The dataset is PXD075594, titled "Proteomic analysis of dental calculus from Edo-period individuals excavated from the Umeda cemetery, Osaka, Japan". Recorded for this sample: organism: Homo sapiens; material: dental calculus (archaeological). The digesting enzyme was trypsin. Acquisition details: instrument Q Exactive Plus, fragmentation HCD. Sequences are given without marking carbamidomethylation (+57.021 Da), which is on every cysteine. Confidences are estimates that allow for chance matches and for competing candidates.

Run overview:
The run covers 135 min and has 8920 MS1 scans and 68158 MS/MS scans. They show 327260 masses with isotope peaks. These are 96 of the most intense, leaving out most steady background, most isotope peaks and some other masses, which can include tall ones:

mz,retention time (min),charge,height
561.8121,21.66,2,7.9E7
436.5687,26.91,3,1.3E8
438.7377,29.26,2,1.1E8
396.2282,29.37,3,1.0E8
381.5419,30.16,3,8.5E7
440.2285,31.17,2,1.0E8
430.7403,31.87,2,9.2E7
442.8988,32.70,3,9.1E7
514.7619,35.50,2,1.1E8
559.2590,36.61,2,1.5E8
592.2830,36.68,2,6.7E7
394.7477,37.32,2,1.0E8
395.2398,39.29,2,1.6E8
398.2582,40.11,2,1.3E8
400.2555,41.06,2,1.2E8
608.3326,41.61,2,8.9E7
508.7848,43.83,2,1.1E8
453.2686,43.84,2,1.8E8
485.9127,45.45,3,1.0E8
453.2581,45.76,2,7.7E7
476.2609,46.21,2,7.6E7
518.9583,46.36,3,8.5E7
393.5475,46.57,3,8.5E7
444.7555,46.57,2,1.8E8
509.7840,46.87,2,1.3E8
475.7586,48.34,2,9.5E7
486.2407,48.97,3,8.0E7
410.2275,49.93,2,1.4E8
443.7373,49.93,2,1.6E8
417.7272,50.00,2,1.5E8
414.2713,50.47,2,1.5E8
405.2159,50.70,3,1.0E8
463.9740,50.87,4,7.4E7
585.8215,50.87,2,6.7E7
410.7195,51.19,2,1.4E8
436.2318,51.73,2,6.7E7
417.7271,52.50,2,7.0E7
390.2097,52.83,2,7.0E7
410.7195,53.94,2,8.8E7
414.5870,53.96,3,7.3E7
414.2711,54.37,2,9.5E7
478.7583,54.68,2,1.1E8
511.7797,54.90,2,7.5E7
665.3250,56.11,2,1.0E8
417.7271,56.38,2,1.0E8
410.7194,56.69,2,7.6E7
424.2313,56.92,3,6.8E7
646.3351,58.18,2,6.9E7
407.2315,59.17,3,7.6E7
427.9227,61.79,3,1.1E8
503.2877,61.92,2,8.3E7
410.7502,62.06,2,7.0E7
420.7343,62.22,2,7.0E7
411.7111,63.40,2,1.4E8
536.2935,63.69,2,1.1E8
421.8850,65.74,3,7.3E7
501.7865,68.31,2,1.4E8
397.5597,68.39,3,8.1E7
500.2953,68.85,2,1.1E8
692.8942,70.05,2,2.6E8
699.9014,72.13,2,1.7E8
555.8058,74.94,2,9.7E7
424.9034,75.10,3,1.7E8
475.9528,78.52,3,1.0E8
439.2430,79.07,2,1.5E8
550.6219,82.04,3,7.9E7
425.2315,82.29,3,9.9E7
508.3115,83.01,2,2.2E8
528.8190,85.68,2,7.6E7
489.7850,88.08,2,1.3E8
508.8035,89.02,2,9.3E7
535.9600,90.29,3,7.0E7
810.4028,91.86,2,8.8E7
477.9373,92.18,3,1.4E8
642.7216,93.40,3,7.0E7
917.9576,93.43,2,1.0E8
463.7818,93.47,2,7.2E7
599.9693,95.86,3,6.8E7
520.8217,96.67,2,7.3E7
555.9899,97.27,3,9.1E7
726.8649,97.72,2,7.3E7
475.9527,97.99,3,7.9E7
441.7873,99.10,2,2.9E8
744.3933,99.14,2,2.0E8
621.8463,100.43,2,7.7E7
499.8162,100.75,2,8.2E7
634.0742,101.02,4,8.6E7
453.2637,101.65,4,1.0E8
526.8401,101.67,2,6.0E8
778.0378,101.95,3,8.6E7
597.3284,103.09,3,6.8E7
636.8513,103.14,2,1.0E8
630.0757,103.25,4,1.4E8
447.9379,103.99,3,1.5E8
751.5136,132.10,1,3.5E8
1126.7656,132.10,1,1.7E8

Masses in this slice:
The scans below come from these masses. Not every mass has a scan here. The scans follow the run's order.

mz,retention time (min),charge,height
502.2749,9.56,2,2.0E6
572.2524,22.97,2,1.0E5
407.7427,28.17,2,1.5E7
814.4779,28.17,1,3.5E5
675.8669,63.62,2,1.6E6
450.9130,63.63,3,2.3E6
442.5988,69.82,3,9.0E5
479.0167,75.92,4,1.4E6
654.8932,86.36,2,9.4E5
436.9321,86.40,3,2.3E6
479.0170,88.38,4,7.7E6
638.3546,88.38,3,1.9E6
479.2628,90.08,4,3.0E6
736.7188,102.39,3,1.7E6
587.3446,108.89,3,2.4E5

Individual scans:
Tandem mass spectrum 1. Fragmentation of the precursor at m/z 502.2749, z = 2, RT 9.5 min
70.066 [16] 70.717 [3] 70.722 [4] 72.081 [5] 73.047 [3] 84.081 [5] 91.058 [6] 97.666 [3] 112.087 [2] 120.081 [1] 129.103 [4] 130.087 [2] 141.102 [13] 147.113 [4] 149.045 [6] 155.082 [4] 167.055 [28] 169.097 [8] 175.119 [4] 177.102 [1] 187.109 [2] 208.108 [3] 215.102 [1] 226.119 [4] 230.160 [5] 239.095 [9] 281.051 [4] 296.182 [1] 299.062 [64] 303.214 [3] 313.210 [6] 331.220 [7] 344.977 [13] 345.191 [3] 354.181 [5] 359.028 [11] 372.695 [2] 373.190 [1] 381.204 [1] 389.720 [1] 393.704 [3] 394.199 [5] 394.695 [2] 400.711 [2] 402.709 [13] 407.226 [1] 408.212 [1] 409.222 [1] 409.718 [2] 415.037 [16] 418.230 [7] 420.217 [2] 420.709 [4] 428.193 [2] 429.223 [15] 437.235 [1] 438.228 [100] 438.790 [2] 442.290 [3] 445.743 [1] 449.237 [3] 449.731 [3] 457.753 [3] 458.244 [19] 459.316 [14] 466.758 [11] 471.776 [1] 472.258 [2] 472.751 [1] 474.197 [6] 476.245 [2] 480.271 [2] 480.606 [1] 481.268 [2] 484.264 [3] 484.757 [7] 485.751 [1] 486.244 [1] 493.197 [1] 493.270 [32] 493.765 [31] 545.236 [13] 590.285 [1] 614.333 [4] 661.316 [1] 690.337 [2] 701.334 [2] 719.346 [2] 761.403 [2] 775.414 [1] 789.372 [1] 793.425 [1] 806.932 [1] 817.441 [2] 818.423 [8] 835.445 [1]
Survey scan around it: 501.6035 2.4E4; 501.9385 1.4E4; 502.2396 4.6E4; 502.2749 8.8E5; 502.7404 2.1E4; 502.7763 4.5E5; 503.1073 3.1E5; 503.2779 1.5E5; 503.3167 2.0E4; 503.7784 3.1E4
Labelled peaks:
  70.07 Imm-P
  84.08 Imm-K-NH3
  112.09 Imm-R-NH3
  120.08 Imm-F
  129.10 y1-H2O
  130.09 y1-NH3
  141.10 a2
  147.11 y1
  169.10 b2
  208.11 b3-H2O
  226.12 b3
  303.21 y2
  345.19 a4
  373.19 b4
  381.20 y6-NH3++
  389.72 y6++
  409.22 y7-H2O++
  409.72 y7-NH3++
  418.23 y7++
  420.22 b8-H2O++
  420.71 b8-NH3++
  429.22 b8++
  442.29 y3-NH3
  457.75 y8-H2O++
  458.24 y8-NH3++
  459.32 y3
  466.76 y8++
  474.20 internal PGFGD
  493.27 prec-H2O++
  493.77 prec-NH3++
  545.24 b6
  614.33 y5-NH3
  701.33 b7
  761.40 y6-NH3
  817.44 y7-H2O
  818.42 y7-NH3
Candidates:
1. APGFGDRRK | 99%

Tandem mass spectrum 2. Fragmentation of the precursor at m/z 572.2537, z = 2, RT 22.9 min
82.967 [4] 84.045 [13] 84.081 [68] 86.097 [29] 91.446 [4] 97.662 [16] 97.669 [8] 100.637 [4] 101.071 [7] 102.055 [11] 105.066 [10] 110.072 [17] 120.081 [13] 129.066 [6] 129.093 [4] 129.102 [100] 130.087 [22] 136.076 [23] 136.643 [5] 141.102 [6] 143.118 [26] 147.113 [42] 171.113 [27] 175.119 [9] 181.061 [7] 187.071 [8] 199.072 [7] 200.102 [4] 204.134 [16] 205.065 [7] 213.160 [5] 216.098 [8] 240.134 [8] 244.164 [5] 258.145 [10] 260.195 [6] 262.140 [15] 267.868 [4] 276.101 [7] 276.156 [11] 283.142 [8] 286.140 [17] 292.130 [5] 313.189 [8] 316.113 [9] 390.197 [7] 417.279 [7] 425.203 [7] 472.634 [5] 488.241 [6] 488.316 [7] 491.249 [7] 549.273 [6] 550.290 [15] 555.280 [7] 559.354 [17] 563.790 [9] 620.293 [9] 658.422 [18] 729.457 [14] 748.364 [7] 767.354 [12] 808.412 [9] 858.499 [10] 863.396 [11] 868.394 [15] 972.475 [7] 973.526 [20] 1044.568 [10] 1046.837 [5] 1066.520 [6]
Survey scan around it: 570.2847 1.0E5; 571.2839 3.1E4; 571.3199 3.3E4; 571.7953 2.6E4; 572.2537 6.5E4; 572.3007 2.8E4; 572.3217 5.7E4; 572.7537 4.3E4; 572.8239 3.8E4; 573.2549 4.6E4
Labelled peaks:
  84.05 Imm-E-H2O
  84.08 Imm-K-NH3
  101.07 a2
  102.06 Imm-E
  120.08 Imm-F
  129.07 b2
  129.10 y1-H2O
  130.09 y1-NH3
  147.11 y1
  204.13 y2
  276.10 b3
  390.20 y4
  491.25 y5
  620.29 y6
  767.35 y7
  868.39 y8
Candidates:
1. AGM[+15.9949]TFETADGK | 99%
Further peaks fit a co-eluting peptide: VADEAVAAAAKK/2 at m/z 572.32, with b2 171.11, b3 286.14, y4 417.28, y5 488.32, y6 559.35, y7 658.42, y8 729.46, y9 858.50, y10 973.53, y11 1044.57

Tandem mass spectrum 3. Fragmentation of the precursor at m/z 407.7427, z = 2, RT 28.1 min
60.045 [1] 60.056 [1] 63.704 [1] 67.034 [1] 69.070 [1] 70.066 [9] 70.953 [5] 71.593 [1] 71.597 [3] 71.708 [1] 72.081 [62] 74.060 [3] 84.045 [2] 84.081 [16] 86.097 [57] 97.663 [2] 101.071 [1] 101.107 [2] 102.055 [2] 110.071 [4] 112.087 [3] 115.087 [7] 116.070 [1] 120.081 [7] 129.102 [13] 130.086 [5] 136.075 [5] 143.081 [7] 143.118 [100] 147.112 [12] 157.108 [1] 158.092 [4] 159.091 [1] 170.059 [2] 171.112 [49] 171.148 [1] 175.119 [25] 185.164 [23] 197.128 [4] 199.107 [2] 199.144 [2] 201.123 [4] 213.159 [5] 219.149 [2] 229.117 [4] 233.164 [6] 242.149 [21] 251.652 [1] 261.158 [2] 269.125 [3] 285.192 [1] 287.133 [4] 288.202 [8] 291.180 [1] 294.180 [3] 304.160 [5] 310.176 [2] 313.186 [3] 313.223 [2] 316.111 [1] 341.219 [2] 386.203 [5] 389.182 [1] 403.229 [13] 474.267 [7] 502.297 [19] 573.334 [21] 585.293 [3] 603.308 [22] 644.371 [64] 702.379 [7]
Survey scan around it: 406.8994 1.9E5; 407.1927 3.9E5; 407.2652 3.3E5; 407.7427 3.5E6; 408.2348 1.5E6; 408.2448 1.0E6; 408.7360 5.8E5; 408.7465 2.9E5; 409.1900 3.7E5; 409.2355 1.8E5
Labelled peaks:
  72.08 Imm-V
  84.05 Imm-E-H2O
  102.06 Imm-E
  112.09 Imm-R-NH3
  115.09 internal AA-CO
  143.08 internal AA
  143.12 a2
  157.11 y1-H2O
  158.09 y1-NH3
  171.11 b2
  171.15 internal VV-CO
  175.12 y1
  199.14 internal VV
  201.12 internal VE-CO
  229.12 internal VE
  242.15 b3
  251.65 y4++
  285.19 a4
  287.13 y2-NH3
  304.16 y2
  313.19 b4
  341.22 internal VAAV
  386.20 y3-NH3
  403.23 y3
  502.30 y4
  573.33 y5
  644.37 y6
Candidates:
1. AVAAVVER | 90%

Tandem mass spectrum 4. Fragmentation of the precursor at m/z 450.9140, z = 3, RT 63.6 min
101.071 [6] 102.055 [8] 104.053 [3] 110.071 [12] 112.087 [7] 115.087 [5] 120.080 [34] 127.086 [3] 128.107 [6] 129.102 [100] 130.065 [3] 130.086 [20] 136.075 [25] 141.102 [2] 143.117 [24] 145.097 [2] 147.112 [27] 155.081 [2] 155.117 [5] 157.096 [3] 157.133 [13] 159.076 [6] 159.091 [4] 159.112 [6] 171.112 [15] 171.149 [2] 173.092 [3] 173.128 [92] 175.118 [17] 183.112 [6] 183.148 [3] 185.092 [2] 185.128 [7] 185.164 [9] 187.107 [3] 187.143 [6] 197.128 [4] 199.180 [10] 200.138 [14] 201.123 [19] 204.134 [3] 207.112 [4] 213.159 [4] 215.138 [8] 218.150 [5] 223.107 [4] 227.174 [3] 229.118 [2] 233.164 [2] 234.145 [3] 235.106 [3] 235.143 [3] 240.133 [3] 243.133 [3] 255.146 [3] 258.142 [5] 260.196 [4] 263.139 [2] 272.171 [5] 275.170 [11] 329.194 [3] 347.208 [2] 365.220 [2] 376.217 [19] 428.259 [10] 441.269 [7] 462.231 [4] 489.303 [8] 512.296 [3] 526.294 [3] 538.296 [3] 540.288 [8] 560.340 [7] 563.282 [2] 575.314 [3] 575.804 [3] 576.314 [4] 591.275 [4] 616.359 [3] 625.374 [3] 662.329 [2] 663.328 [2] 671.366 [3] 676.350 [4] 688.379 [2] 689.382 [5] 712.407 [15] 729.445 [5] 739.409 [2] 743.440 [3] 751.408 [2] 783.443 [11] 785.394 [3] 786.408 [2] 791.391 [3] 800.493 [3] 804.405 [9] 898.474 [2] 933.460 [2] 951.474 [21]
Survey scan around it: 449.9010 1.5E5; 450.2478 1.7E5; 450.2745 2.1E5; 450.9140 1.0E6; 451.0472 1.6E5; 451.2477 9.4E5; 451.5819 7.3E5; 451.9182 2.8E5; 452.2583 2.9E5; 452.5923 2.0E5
Labelled peaks:
  102.06 Imm-E
  120.08 Imm-F
  129.10 y1-H2O
  130.09 y1-NH3
  147.11 y1
  173.13 a2
  183.11 b2-H2O
  200.14 y2-H2O
  201.12 b2
  218.15 y2
  258.14 y3-NH3
  275.17 y3
  347.21 internal AKF
  376.22 y4
  462.23 internal AKFD
  489.30 y5
  540.29 y10++
  560.34 y6
  575.80 y11++
  671.37 y7-H2O
  689.38 y7
  786.41 y8-H2O
  791.39 b7
  804.41 y8
  933.46 y9-H2O
  951.47 y9
Candidates:
1. SIAKFDEALTGAK | 99%

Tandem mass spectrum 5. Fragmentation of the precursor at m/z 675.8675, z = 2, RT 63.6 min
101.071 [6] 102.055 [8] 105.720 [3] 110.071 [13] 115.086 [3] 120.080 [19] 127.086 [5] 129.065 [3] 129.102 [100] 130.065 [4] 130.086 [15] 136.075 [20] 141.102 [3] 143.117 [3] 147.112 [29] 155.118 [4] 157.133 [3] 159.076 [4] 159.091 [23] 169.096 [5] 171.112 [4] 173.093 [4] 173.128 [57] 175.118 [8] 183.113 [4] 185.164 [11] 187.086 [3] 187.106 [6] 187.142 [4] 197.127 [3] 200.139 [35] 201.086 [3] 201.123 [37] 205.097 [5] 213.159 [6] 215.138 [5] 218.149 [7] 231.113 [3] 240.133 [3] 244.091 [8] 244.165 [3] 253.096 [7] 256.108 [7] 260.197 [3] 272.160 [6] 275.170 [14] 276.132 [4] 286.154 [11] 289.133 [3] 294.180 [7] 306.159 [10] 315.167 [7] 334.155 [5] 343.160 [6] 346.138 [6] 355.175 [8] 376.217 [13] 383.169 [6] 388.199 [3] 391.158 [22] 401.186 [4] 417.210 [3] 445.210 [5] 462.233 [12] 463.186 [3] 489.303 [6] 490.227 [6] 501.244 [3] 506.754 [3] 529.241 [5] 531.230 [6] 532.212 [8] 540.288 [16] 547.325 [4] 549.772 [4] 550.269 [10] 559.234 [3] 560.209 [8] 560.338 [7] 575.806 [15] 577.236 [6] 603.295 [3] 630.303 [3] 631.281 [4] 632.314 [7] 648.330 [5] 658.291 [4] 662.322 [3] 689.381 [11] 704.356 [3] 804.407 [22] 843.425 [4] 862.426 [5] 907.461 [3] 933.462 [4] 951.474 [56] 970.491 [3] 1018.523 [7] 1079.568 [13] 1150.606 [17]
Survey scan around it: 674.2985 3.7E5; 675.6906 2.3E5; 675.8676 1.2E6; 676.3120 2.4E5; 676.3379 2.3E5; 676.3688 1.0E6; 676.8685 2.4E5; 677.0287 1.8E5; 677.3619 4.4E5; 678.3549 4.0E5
The same neutral mass as scan 4, at another charge and at about the same time. Shared peaks include scan 4's y4, y5, y6, y7, y8, y9, y10++ and y11++.
Labelled peaks:
  102.06 Imm-E
  120.08 Imm-F
  129.10 y1-H2O
  130.09 y1-NH3
  147.11 y1
  173.13 a2
  183.11 b2-H2O
  200.14 y2-H2O
  201.12 b2
  218.15 y2
  244.17 a3
  272.16 b3
  275.17 y3
  376.22 y4
  462.23 internal AKFD
  489.30 y5
  540.29 y10++
  547.33 b5
  560.34 y6
  575.81 y11++
  689.38 y7
  804.41 y8
  862.43 b8
  933.46 y9-H2O
  951.47 y9
  1079.57 y10
  1150.61 y11
Candidates:
1. SIAKFDEALTGAK | 99%

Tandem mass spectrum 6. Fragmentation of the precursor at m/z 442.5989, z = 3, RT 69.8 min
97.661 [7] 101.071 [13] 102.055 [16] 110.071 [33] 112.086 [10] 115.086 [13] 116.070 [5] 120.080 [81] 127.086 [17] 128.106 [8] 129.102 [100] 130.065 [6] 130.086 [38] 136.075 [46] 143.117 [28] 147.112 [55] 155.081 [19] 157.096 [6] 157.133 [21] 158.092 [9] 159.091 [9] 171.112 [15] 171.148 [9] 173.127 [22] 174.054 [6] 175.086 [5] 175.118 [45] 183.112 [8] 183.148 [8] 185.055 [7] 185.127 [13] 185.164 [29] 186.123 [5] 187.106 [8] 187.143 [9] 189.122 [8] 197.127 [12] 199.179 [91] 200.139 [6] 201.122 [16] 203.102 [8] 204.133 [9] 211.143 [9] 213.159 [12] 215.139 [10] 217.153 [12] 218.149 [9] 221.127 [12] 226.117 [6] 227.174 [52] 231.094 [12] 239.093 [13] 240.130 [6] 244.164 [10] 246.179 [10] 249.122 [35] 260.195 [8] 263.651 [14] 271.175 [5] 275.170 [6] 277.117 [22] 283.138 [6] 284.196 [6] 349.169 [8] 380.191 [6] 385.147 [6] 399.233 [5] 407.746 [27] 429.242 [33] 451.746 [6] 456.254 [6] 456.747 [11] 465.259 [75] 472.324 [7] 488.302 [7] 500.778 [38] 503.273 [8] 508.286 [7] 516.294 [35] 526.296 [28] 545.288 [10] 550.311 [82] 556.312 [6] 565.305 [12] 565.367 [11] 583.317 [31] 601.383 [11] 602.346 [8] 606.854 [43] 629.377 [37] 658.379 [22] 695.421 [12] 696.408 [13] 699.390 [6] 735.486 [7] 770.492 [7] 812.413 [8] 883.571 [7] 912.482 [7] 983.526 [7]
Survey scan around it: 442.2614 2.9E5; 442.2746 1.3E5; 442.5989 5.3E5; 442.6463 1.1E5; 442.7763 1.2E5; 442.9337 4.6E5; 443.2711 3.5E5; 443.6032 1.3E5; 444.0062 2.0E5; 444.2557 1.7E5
Labelled peaks:
  112.09 Imm-R-NH3
  129.10 y1-H2O
  130.09 y1-NH3
  147.11 y1
  186.12 y2-H2O
  187.11 y2-NH3
  204.13 y2
  263.65 y6++
  275.17 y3
  429.24 y5
  488.30 a4
  516.29 b4
  526.30 y6
  583.32 y7
  601.38 a5
  629.38 b5
  735.49 b7-CH4SO
Candidates:
1. M[+15.9949]RLVLLGPPGAGK isolated at M+1 | 99%

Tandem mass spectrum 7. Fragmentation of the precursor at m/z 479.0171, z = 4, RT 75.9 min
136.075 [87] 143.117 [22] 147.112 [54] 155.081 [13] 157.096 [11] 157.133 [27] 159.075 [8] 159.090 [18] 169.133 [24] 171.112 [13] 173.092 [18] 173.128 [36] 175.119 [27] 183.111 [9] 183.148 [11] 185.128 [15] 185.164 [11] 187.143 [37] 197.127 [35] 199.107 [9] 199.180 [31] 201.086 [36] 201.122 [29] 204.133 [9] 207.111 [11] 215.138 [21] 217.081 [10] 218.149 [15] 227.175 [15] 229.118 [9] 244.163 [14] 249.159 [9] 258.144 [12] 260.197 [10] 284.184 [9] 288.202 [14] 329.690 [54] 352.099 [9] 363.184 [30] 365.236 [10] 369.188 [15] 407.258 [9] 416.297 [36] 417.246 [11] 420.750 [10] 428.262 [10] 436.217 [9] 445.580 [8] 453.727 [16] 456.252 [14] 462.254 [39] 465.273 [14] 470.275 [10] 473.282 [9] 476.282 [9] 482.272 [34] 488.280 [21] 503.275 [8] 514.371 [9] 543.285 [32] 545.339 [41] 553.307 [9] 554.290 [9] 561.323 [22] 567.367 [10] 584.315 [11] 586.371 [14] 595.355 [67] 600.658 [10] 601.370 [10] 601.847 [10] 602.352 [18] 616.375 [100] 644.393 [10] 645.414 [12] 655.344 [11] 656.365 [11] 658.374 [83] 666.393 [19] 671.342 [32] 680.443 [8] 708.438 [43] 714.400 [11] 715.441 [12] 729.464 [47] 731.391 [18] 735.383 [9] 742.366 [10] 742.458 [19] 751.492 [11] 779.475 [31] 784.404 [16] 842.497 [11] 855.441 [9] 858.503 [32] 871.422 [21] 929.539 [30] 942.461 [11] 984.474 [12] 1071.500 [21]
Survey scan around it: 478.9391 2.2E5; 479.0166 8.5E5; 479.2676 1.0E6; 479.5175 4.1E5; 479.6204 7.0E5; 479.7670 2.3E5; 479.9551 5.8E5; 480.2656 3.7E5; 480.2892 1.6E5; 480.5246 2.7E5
Labelled peaks:
  147.11 y1
  173.13 a2
  183.11 b2-H2O
  201.12 b2
  244.16 a3
  365.24 y6++
  416.30 y3
  420.75 y7-H2O++
  428.26 b4
  456.25 internal ARLD
  465.27 y8++
  470.28 internal AELR
  545.34 y4
  600.66 y16+++
  616.38 y5
  656.37 b6
  729.46 y6
  858.50 y7
  929.54 y8
Candidates:
1. LSARLDQAEAEIAELRK | 99%

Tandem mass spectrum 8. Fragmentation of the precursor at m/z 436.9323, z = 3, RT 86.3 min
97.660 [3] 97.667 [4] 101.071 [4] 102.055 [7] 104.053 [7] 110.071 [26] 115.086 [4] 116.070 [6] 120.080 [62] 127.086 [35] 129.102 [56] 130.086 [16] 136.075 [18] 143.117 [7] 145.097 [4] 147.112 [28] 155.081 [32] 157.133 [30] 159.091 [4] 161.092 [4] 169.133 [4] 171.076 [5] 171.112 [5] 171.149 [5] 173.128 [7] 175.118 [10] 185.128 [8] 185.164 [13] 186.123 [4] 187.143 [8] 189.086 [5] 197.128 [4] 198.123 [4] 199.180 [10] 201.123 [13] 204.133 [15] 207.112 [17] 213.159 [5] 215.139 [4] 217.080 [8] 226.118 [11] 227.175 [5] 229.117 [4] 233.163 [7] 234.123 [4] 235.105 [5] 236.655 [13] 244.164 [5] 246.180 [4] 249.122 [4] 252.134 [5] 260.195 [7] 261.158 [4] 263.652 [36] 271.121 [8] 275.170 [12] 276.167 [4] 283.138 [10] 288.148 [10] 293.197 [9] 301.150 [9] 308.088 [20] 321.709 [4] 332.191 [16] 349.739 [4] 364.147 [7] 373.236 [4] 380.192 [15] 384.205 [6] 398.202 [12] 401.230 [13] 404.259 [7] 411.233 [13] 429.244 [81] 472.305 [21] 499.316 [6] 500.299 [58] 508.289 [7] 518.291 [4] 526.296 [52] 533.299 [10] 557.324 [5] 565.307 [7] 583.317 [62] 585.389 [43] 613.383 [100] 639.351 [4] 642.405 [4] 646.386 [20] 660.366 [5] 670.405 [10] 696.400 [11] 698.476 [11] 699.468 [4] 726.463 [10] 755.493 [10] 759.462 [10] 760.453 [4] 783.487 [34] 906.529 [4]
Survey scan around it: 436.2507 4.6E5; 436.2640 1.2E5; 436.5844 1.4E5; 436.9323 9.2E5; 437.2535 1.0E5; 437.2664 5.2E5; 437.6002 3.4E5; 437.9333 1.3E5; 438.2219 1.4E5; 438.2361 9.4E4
Labelled peaks:
  104.05 Imm-M
  127.09 internal GP-CO
  129.10 y1-H2O
  130.09 y1-NH3
  143.12 internal LG-CO
  147.11 y1
  155.08 internal GP
  171.11 internal LG
  185.16 internal LV-CO
  186.12 y2-H2O
  199.18 internal LL-CO
  204.13 y2
  213.16 internal LV
  226.12 internal PGA
  227.18 internal LL
  252.13 internal GPP
  263.65 y6++
  271.12 b2-NH3
  275.17 y3
  283.14 internal PGAG
  288.15 b2
  332.19 y4
  373.24 a3
  380.19 internal PPGAG
  384.21 b3-NH3
  401.23 b3
  429.24 y5
  472.31 a4
  500.30 b4
  526.30 y6
  583.32 y7
  585.39 a5
  613.38 b5
  696.40 y8
  698.48 a6
  726.46 b6
  755.49 a7
  783.49 b7
Candidates:
1. MRLVLLGPPGAGK | 99%

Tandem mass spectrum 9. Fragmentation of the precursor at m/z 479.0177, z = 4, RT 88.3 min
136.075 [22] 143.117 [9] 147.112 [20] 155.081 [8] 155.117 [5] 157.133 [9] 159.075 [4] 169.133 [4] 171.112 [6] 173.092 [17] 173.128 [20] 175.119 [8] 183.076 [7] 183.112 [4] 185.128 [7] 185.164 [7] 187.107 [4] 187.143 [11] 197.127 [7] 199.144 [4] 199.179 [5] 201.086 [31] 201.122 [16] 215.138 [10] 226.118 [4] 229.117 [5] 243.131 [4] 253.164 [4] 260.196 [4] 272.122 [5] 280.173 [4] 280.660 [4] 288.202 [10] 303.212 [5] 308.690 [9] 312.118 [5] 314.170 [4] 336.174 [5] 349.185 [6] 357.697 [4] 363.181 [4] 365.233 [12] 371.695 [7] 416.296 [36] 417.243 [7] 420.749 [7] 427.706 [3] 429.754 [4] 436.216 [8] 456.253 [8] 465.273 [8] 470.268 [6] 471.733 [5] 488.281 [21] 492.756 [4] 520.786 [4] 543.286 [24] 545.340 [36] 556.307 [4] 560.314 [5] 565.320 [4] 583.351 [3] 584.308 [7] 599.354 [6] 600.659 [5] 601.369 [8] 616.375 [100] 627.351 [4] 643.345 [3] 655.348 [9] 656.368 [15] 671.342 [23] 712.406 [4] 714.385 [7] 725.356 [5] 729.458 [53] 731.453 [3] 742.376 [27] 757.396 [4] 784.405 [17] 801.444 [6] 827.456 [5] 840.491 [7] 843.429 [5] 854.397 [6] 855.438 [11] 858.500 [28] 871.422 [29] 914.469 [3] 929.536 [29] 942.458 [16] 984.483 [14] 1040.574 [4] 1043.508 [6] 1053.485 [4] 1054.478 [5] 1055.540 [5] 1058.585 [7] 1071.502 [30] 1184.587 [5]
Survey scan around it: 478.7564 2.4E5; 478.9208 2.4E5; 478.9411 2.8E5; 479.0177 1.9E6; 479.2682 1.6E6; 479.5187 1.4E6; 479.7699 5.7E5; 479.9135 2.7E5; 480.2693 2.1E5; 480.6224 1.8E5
The same precursor as scan 7, but 12 min later. Shared peaks include scan 7's y4, y5, y6, y6++, y7, y8, y8++ and y16+++.
Labelled peaks:
  147.11 y1
  157.13 internal IA-CO
  159.08 internal SA
  173.09 internal AE-CO
  173.13 a2
  183.08 internal AE-H2O
  183.11 b2-H2O
  185.13 internal IA
  201.09 internal AE
  201.12 b2
  215.14 internal EI-CO
  229.12 internal LD
  243.13 internal EI
  272.12 internal AEA
  303.21 y2
  308.69 y5++
  314.17 internal AEI
  365.23 y6++
  416.30 y3
  420.75 y7-H2O++
  429.75 y7++
  456.25 internal ARLD
  465.27 y8++
  470.27 internal AELR
  492.76 b9++
  520.79 y9-H2O++
  545.34 y4
  556.31 y10-H2O++
  599.35 y5-NH3
  600.66 y16+++
  616.38 y5
  656.37 b6
  729.46 y6
  840.49 y7-H2O
  858.50 y7
  929.54 y8
  1040.57 y9-H2O
  1055.54 b10
  1058.59 y9
  1184.59 b11
Candidates:
1. LSARLDQAEAEIAELRK | 99%

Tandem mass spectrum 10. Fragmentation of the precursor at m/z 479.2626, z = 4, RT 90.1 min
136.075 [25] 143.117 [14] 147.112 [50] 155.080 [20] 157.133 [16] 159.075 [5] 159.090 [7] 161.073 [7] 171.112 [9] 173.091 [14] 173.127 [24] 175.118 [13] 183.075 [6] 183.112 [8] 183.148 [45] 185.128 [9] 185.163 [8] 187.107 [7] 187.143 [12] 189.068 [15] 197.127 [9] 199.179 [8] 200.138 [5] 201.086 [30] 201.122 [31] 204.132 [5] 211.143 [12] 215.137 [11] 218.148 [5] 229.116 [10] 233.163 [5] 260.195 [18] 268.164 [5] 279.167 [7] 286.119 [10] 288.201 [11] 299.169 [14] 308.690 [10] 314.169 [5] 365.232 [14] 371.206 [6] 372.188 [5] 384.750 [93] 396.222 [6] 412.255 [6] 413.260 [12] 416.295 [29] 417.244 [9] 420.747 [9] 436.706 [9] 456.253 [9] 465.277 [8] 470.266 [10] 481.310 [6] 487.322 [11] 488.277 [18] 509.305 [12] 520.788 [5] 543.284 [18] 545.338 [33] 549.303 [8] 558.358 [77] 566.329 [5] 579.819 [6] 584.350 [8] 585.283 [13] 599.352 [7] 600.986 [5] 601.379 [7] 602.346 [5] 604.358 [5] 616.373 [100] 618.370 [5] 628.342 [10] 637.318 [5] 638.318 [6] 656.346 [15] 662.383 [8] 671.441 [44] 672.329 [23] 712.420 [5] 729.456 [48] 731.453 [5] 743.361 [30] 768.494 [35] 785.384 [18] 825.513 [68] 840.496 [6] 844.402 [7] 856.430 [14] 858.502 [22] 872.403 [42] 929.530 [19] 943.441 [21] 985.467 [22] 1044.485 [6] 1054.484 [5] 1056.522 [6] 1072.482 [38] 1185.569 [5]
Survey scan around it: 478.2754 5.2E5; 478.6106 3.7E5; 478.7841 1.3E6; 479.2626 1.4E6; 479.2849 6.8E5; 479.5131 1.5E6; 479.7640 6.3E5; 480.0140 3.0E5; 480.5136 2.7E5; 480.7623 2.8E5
Relative to scan 9, this peptide measures about 0.98 Da heavier. Shared peaks include that scan's y4, y5, y5++, y6, y6++, y7, y8 and y8++. Moved by the same mass, divided by the ion's charge: that scan's b10 to 1056.52, b11 to 1185.57, y16+++ to 600.99.
Labelled peaks:
  147.11 y1
  173.13 a2
  183.11 b2-H2O
  200.14 y3-NH3++
  201.12 b2
  308.69 y5++
  314.17 internal AEI
  365.23 y6++
  416.30 y3
  420.75 y7-H2O++
  456.25 internal ARLD
  465.28 y8++
  470.27 internal AELR
  520.79 y9-H2O++
  545.34 y4
  599.35 y5-NH3
  600.99 y16+++
  616.37 y5
  729.46 y6
  840.50 y7-H2O
  858.50 y7
  929.53 y8
  1056.52 b10
  1185.57 b11
Candidates:
1. LSARLDQ[+0.9840]AEAEIAELRK | 85%

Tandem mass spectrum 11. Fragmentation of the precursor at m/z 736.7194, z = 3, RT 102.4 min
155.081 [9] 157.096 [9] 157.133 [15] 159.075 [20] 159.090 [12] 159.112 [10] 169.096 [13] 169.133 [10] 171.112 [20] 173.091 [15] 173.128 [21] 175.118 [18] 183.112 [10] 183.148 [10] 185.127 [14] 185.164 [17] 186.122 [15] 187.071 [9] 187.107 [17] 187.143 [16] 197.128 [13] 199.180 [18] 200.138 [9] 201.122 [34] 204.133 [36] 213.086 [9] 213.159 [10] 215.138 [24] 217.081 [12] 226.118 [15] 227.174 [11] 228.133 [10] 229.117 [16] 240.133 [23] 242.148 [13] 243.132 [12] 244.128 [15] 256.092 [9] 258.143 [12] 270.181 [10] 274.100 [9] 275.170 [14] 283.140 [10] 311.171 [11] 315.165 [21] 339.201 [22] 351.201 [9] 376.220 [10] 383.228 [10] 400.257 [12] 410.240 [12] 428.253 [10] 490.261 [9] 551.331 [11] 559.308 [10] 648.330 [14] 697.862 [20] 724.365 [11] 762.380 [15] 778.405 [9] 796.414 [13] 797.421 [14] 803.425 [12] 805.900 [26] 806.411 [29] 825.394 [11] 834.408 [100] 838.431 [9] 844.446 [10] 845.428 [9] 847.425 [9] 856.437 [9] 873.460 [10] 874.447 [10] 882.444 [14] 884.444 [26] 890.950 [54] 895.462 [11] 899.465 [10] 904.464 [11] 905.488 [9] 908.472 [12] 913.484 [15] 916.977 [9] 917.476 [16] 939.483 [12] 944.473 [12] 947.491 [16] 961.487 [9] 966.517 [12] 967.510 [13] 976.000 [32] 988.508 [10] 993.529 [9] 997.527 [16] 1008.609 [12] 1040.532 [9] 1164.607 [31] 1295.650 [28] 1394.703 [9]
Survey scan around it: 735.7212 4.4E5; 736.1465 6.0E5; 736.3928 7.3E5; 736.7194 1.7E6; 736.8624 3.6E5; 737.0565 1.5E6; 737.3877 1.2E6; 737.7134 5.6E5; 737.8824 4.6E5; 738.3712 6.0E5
Labelled peaks:
  155.08 internal TA-H2O
  157.10 internal VG
  159.08 b2
  171.11 internal GL
  173.09 internal TA
  186.12 y2-H2O
  187.11 y2-NH3
  199.18 internal LL-CO
  200.14 internal NL-CO
  201.12 internal EV-CO
  204.13 y2
  217.08 internal SE
  226.12 internal SVG-H2O
  227.17 internal LL
  228.13 internal NL
  229.12 internal EV
  240.13 b3-H2O
  244.13 internal SVG
  256.09 internal GSE-H2O
  258.14 b3
  270.18 internal VGL
  274.10 internal GSE
  275.17 y3
  315.17 b4
  376.22 y4
  410.24 b5-H2O
  428.25 b5
  490.26 y5
  648.33 y12++
  697.86 y13++
  724.37 y7
  762.38 y14++
  778.41 b16++
  796.41 b9-H2O
  797.42 b9-H2O iso1
  805.90 y15++
  825.39 y16-H2O++
  834.41 y16++
  882.44 y17-NH3++
  890.95 y17++
  913.48 b10
  916.98 b18++
  917.48 b18++ iso1
  947.49 y18++
  976.00 y19++
  993.53 y9
  1164.61 y11
  1295.65 y12
  1394.70 y13
Candidates:
1. ASVGLLGSEVMGNLRAYNTAGK | 99%

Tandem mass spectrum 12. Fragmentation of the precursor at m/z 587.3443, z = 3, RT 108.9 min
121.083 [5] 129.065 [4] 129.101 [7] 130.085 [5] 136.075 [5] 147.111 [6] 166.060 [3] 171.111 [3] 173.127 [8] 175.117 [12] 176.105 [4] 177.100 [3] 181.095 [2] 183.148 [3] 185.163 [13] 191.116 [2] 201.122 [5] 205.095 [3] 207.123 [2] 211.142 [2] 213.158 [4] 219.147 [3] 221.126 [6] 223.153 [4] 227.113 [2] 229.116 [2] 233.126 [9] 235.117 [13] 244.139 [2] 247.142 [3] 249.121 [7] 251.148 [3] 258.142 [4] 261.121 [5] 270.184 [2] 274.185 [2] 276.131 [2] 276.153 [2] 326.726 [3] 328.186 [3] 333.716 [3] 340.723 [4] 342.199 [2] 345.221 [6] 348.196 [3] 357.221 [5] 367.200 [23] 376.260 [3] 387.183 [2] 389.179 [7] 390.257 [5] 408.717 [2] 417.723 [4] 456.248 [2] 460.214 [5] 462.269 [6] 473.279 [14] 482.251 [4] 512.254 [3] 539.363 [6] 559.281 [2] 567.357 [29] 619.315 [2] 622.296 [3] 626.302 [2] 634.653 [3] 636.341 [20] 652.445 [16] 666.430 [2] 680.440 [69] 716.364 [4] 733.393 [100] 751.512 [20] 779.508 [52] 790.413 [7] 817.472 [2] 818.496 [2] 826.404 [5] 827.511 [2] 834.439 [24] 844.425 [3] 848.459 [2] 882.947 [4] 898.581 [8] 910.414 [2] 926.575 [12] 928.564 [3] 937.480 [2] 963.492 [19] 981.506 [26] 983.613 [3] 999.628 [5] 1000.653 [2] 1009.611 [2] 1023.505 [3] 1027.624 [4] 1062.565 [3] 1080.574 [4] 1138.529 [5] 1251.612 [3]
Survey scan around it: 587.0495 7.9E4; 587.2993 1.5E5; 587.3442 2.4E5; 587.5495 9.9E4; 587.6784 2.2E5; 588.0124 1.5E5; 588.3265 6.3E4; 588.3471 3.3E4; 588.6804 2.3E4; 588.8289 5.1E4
Labelled peaks:
  136.08 Imm-Y
  171.11 internal AV
  175.12 y1
  183.15 internal LP-CO
  185.16 internal LV-CO
  211.14 internal LP
  213.16 internal LV
  219.15 internal VF-CO
  221.13 internal FT-CO
  227.11 b2-NH3
  233.13 internal PY-CO
  244.14 b2
  247.14 internal VF
  249.12 internal FT
  261.12 internal PY
  274.19 y2
  340.72 b6++
  345.22 y3
  357.22 b3
  367.20 y6++
  389.18 internal PYQ
  390.26 b7++
  408.72 y7-H2O++
  417.72 y7++
  456.25 y4-NH3
  460.21 internal PYQA
  473.28 y4
  482.25 y8-H2O++
  539.36 a5
  559.28 internal PYQAV
  567.36 b5
  619.32 y5-NH3
  636.34 y5
  652.45 a6
  680.44 b6
  716.36 y6-NH3
  733.39 y6
  751.51 a7
  779.51 b7
  834.44 y7
  898.58 a8
  926.58 b8
  963.49 y8-H2O
  981.51 y8
  999.63 a9
  1009.61 b9-H2O
  1027.62 b9
  1062.57 y9-H2O
  1080.57 y9
Candidates:
1. SRLPLLVFTPYQAVR | 99%

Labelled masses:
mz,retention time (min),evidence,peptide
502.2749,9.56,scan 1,APGFGDRRK
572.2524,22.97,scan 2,AGM[+15.9949]TFETADGK
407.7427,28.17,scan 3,AVAAVVER
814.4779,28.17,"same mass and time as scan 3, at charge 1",AVAAVVER
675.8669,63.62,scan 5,SIAKFDEALTGAK
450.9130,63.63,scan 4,SIAKFDEALTGAK
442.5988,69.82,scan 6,M[+15.9949]RLVLLGPPGAGK isolated at M+1
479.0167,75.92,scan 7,LSARLDQAEAEIAELRK
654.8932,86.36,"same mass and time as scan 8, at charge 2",MRLVLLGPPGAGK
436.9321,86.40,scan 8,MRLVLLGPPGAGK
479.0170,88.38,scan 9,LSARLDQAEAEIAELRK
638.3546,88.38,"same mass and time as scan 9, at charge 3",LSARLDQAEAEIAELRK
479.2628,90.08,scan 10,LSARLDQ[+0.9840]AEAEIAELRK
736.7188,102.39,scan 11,ASVGLLGSEVMGNLRAYNTAGK
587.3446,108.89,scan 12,SRLPLLVFTPYQAVR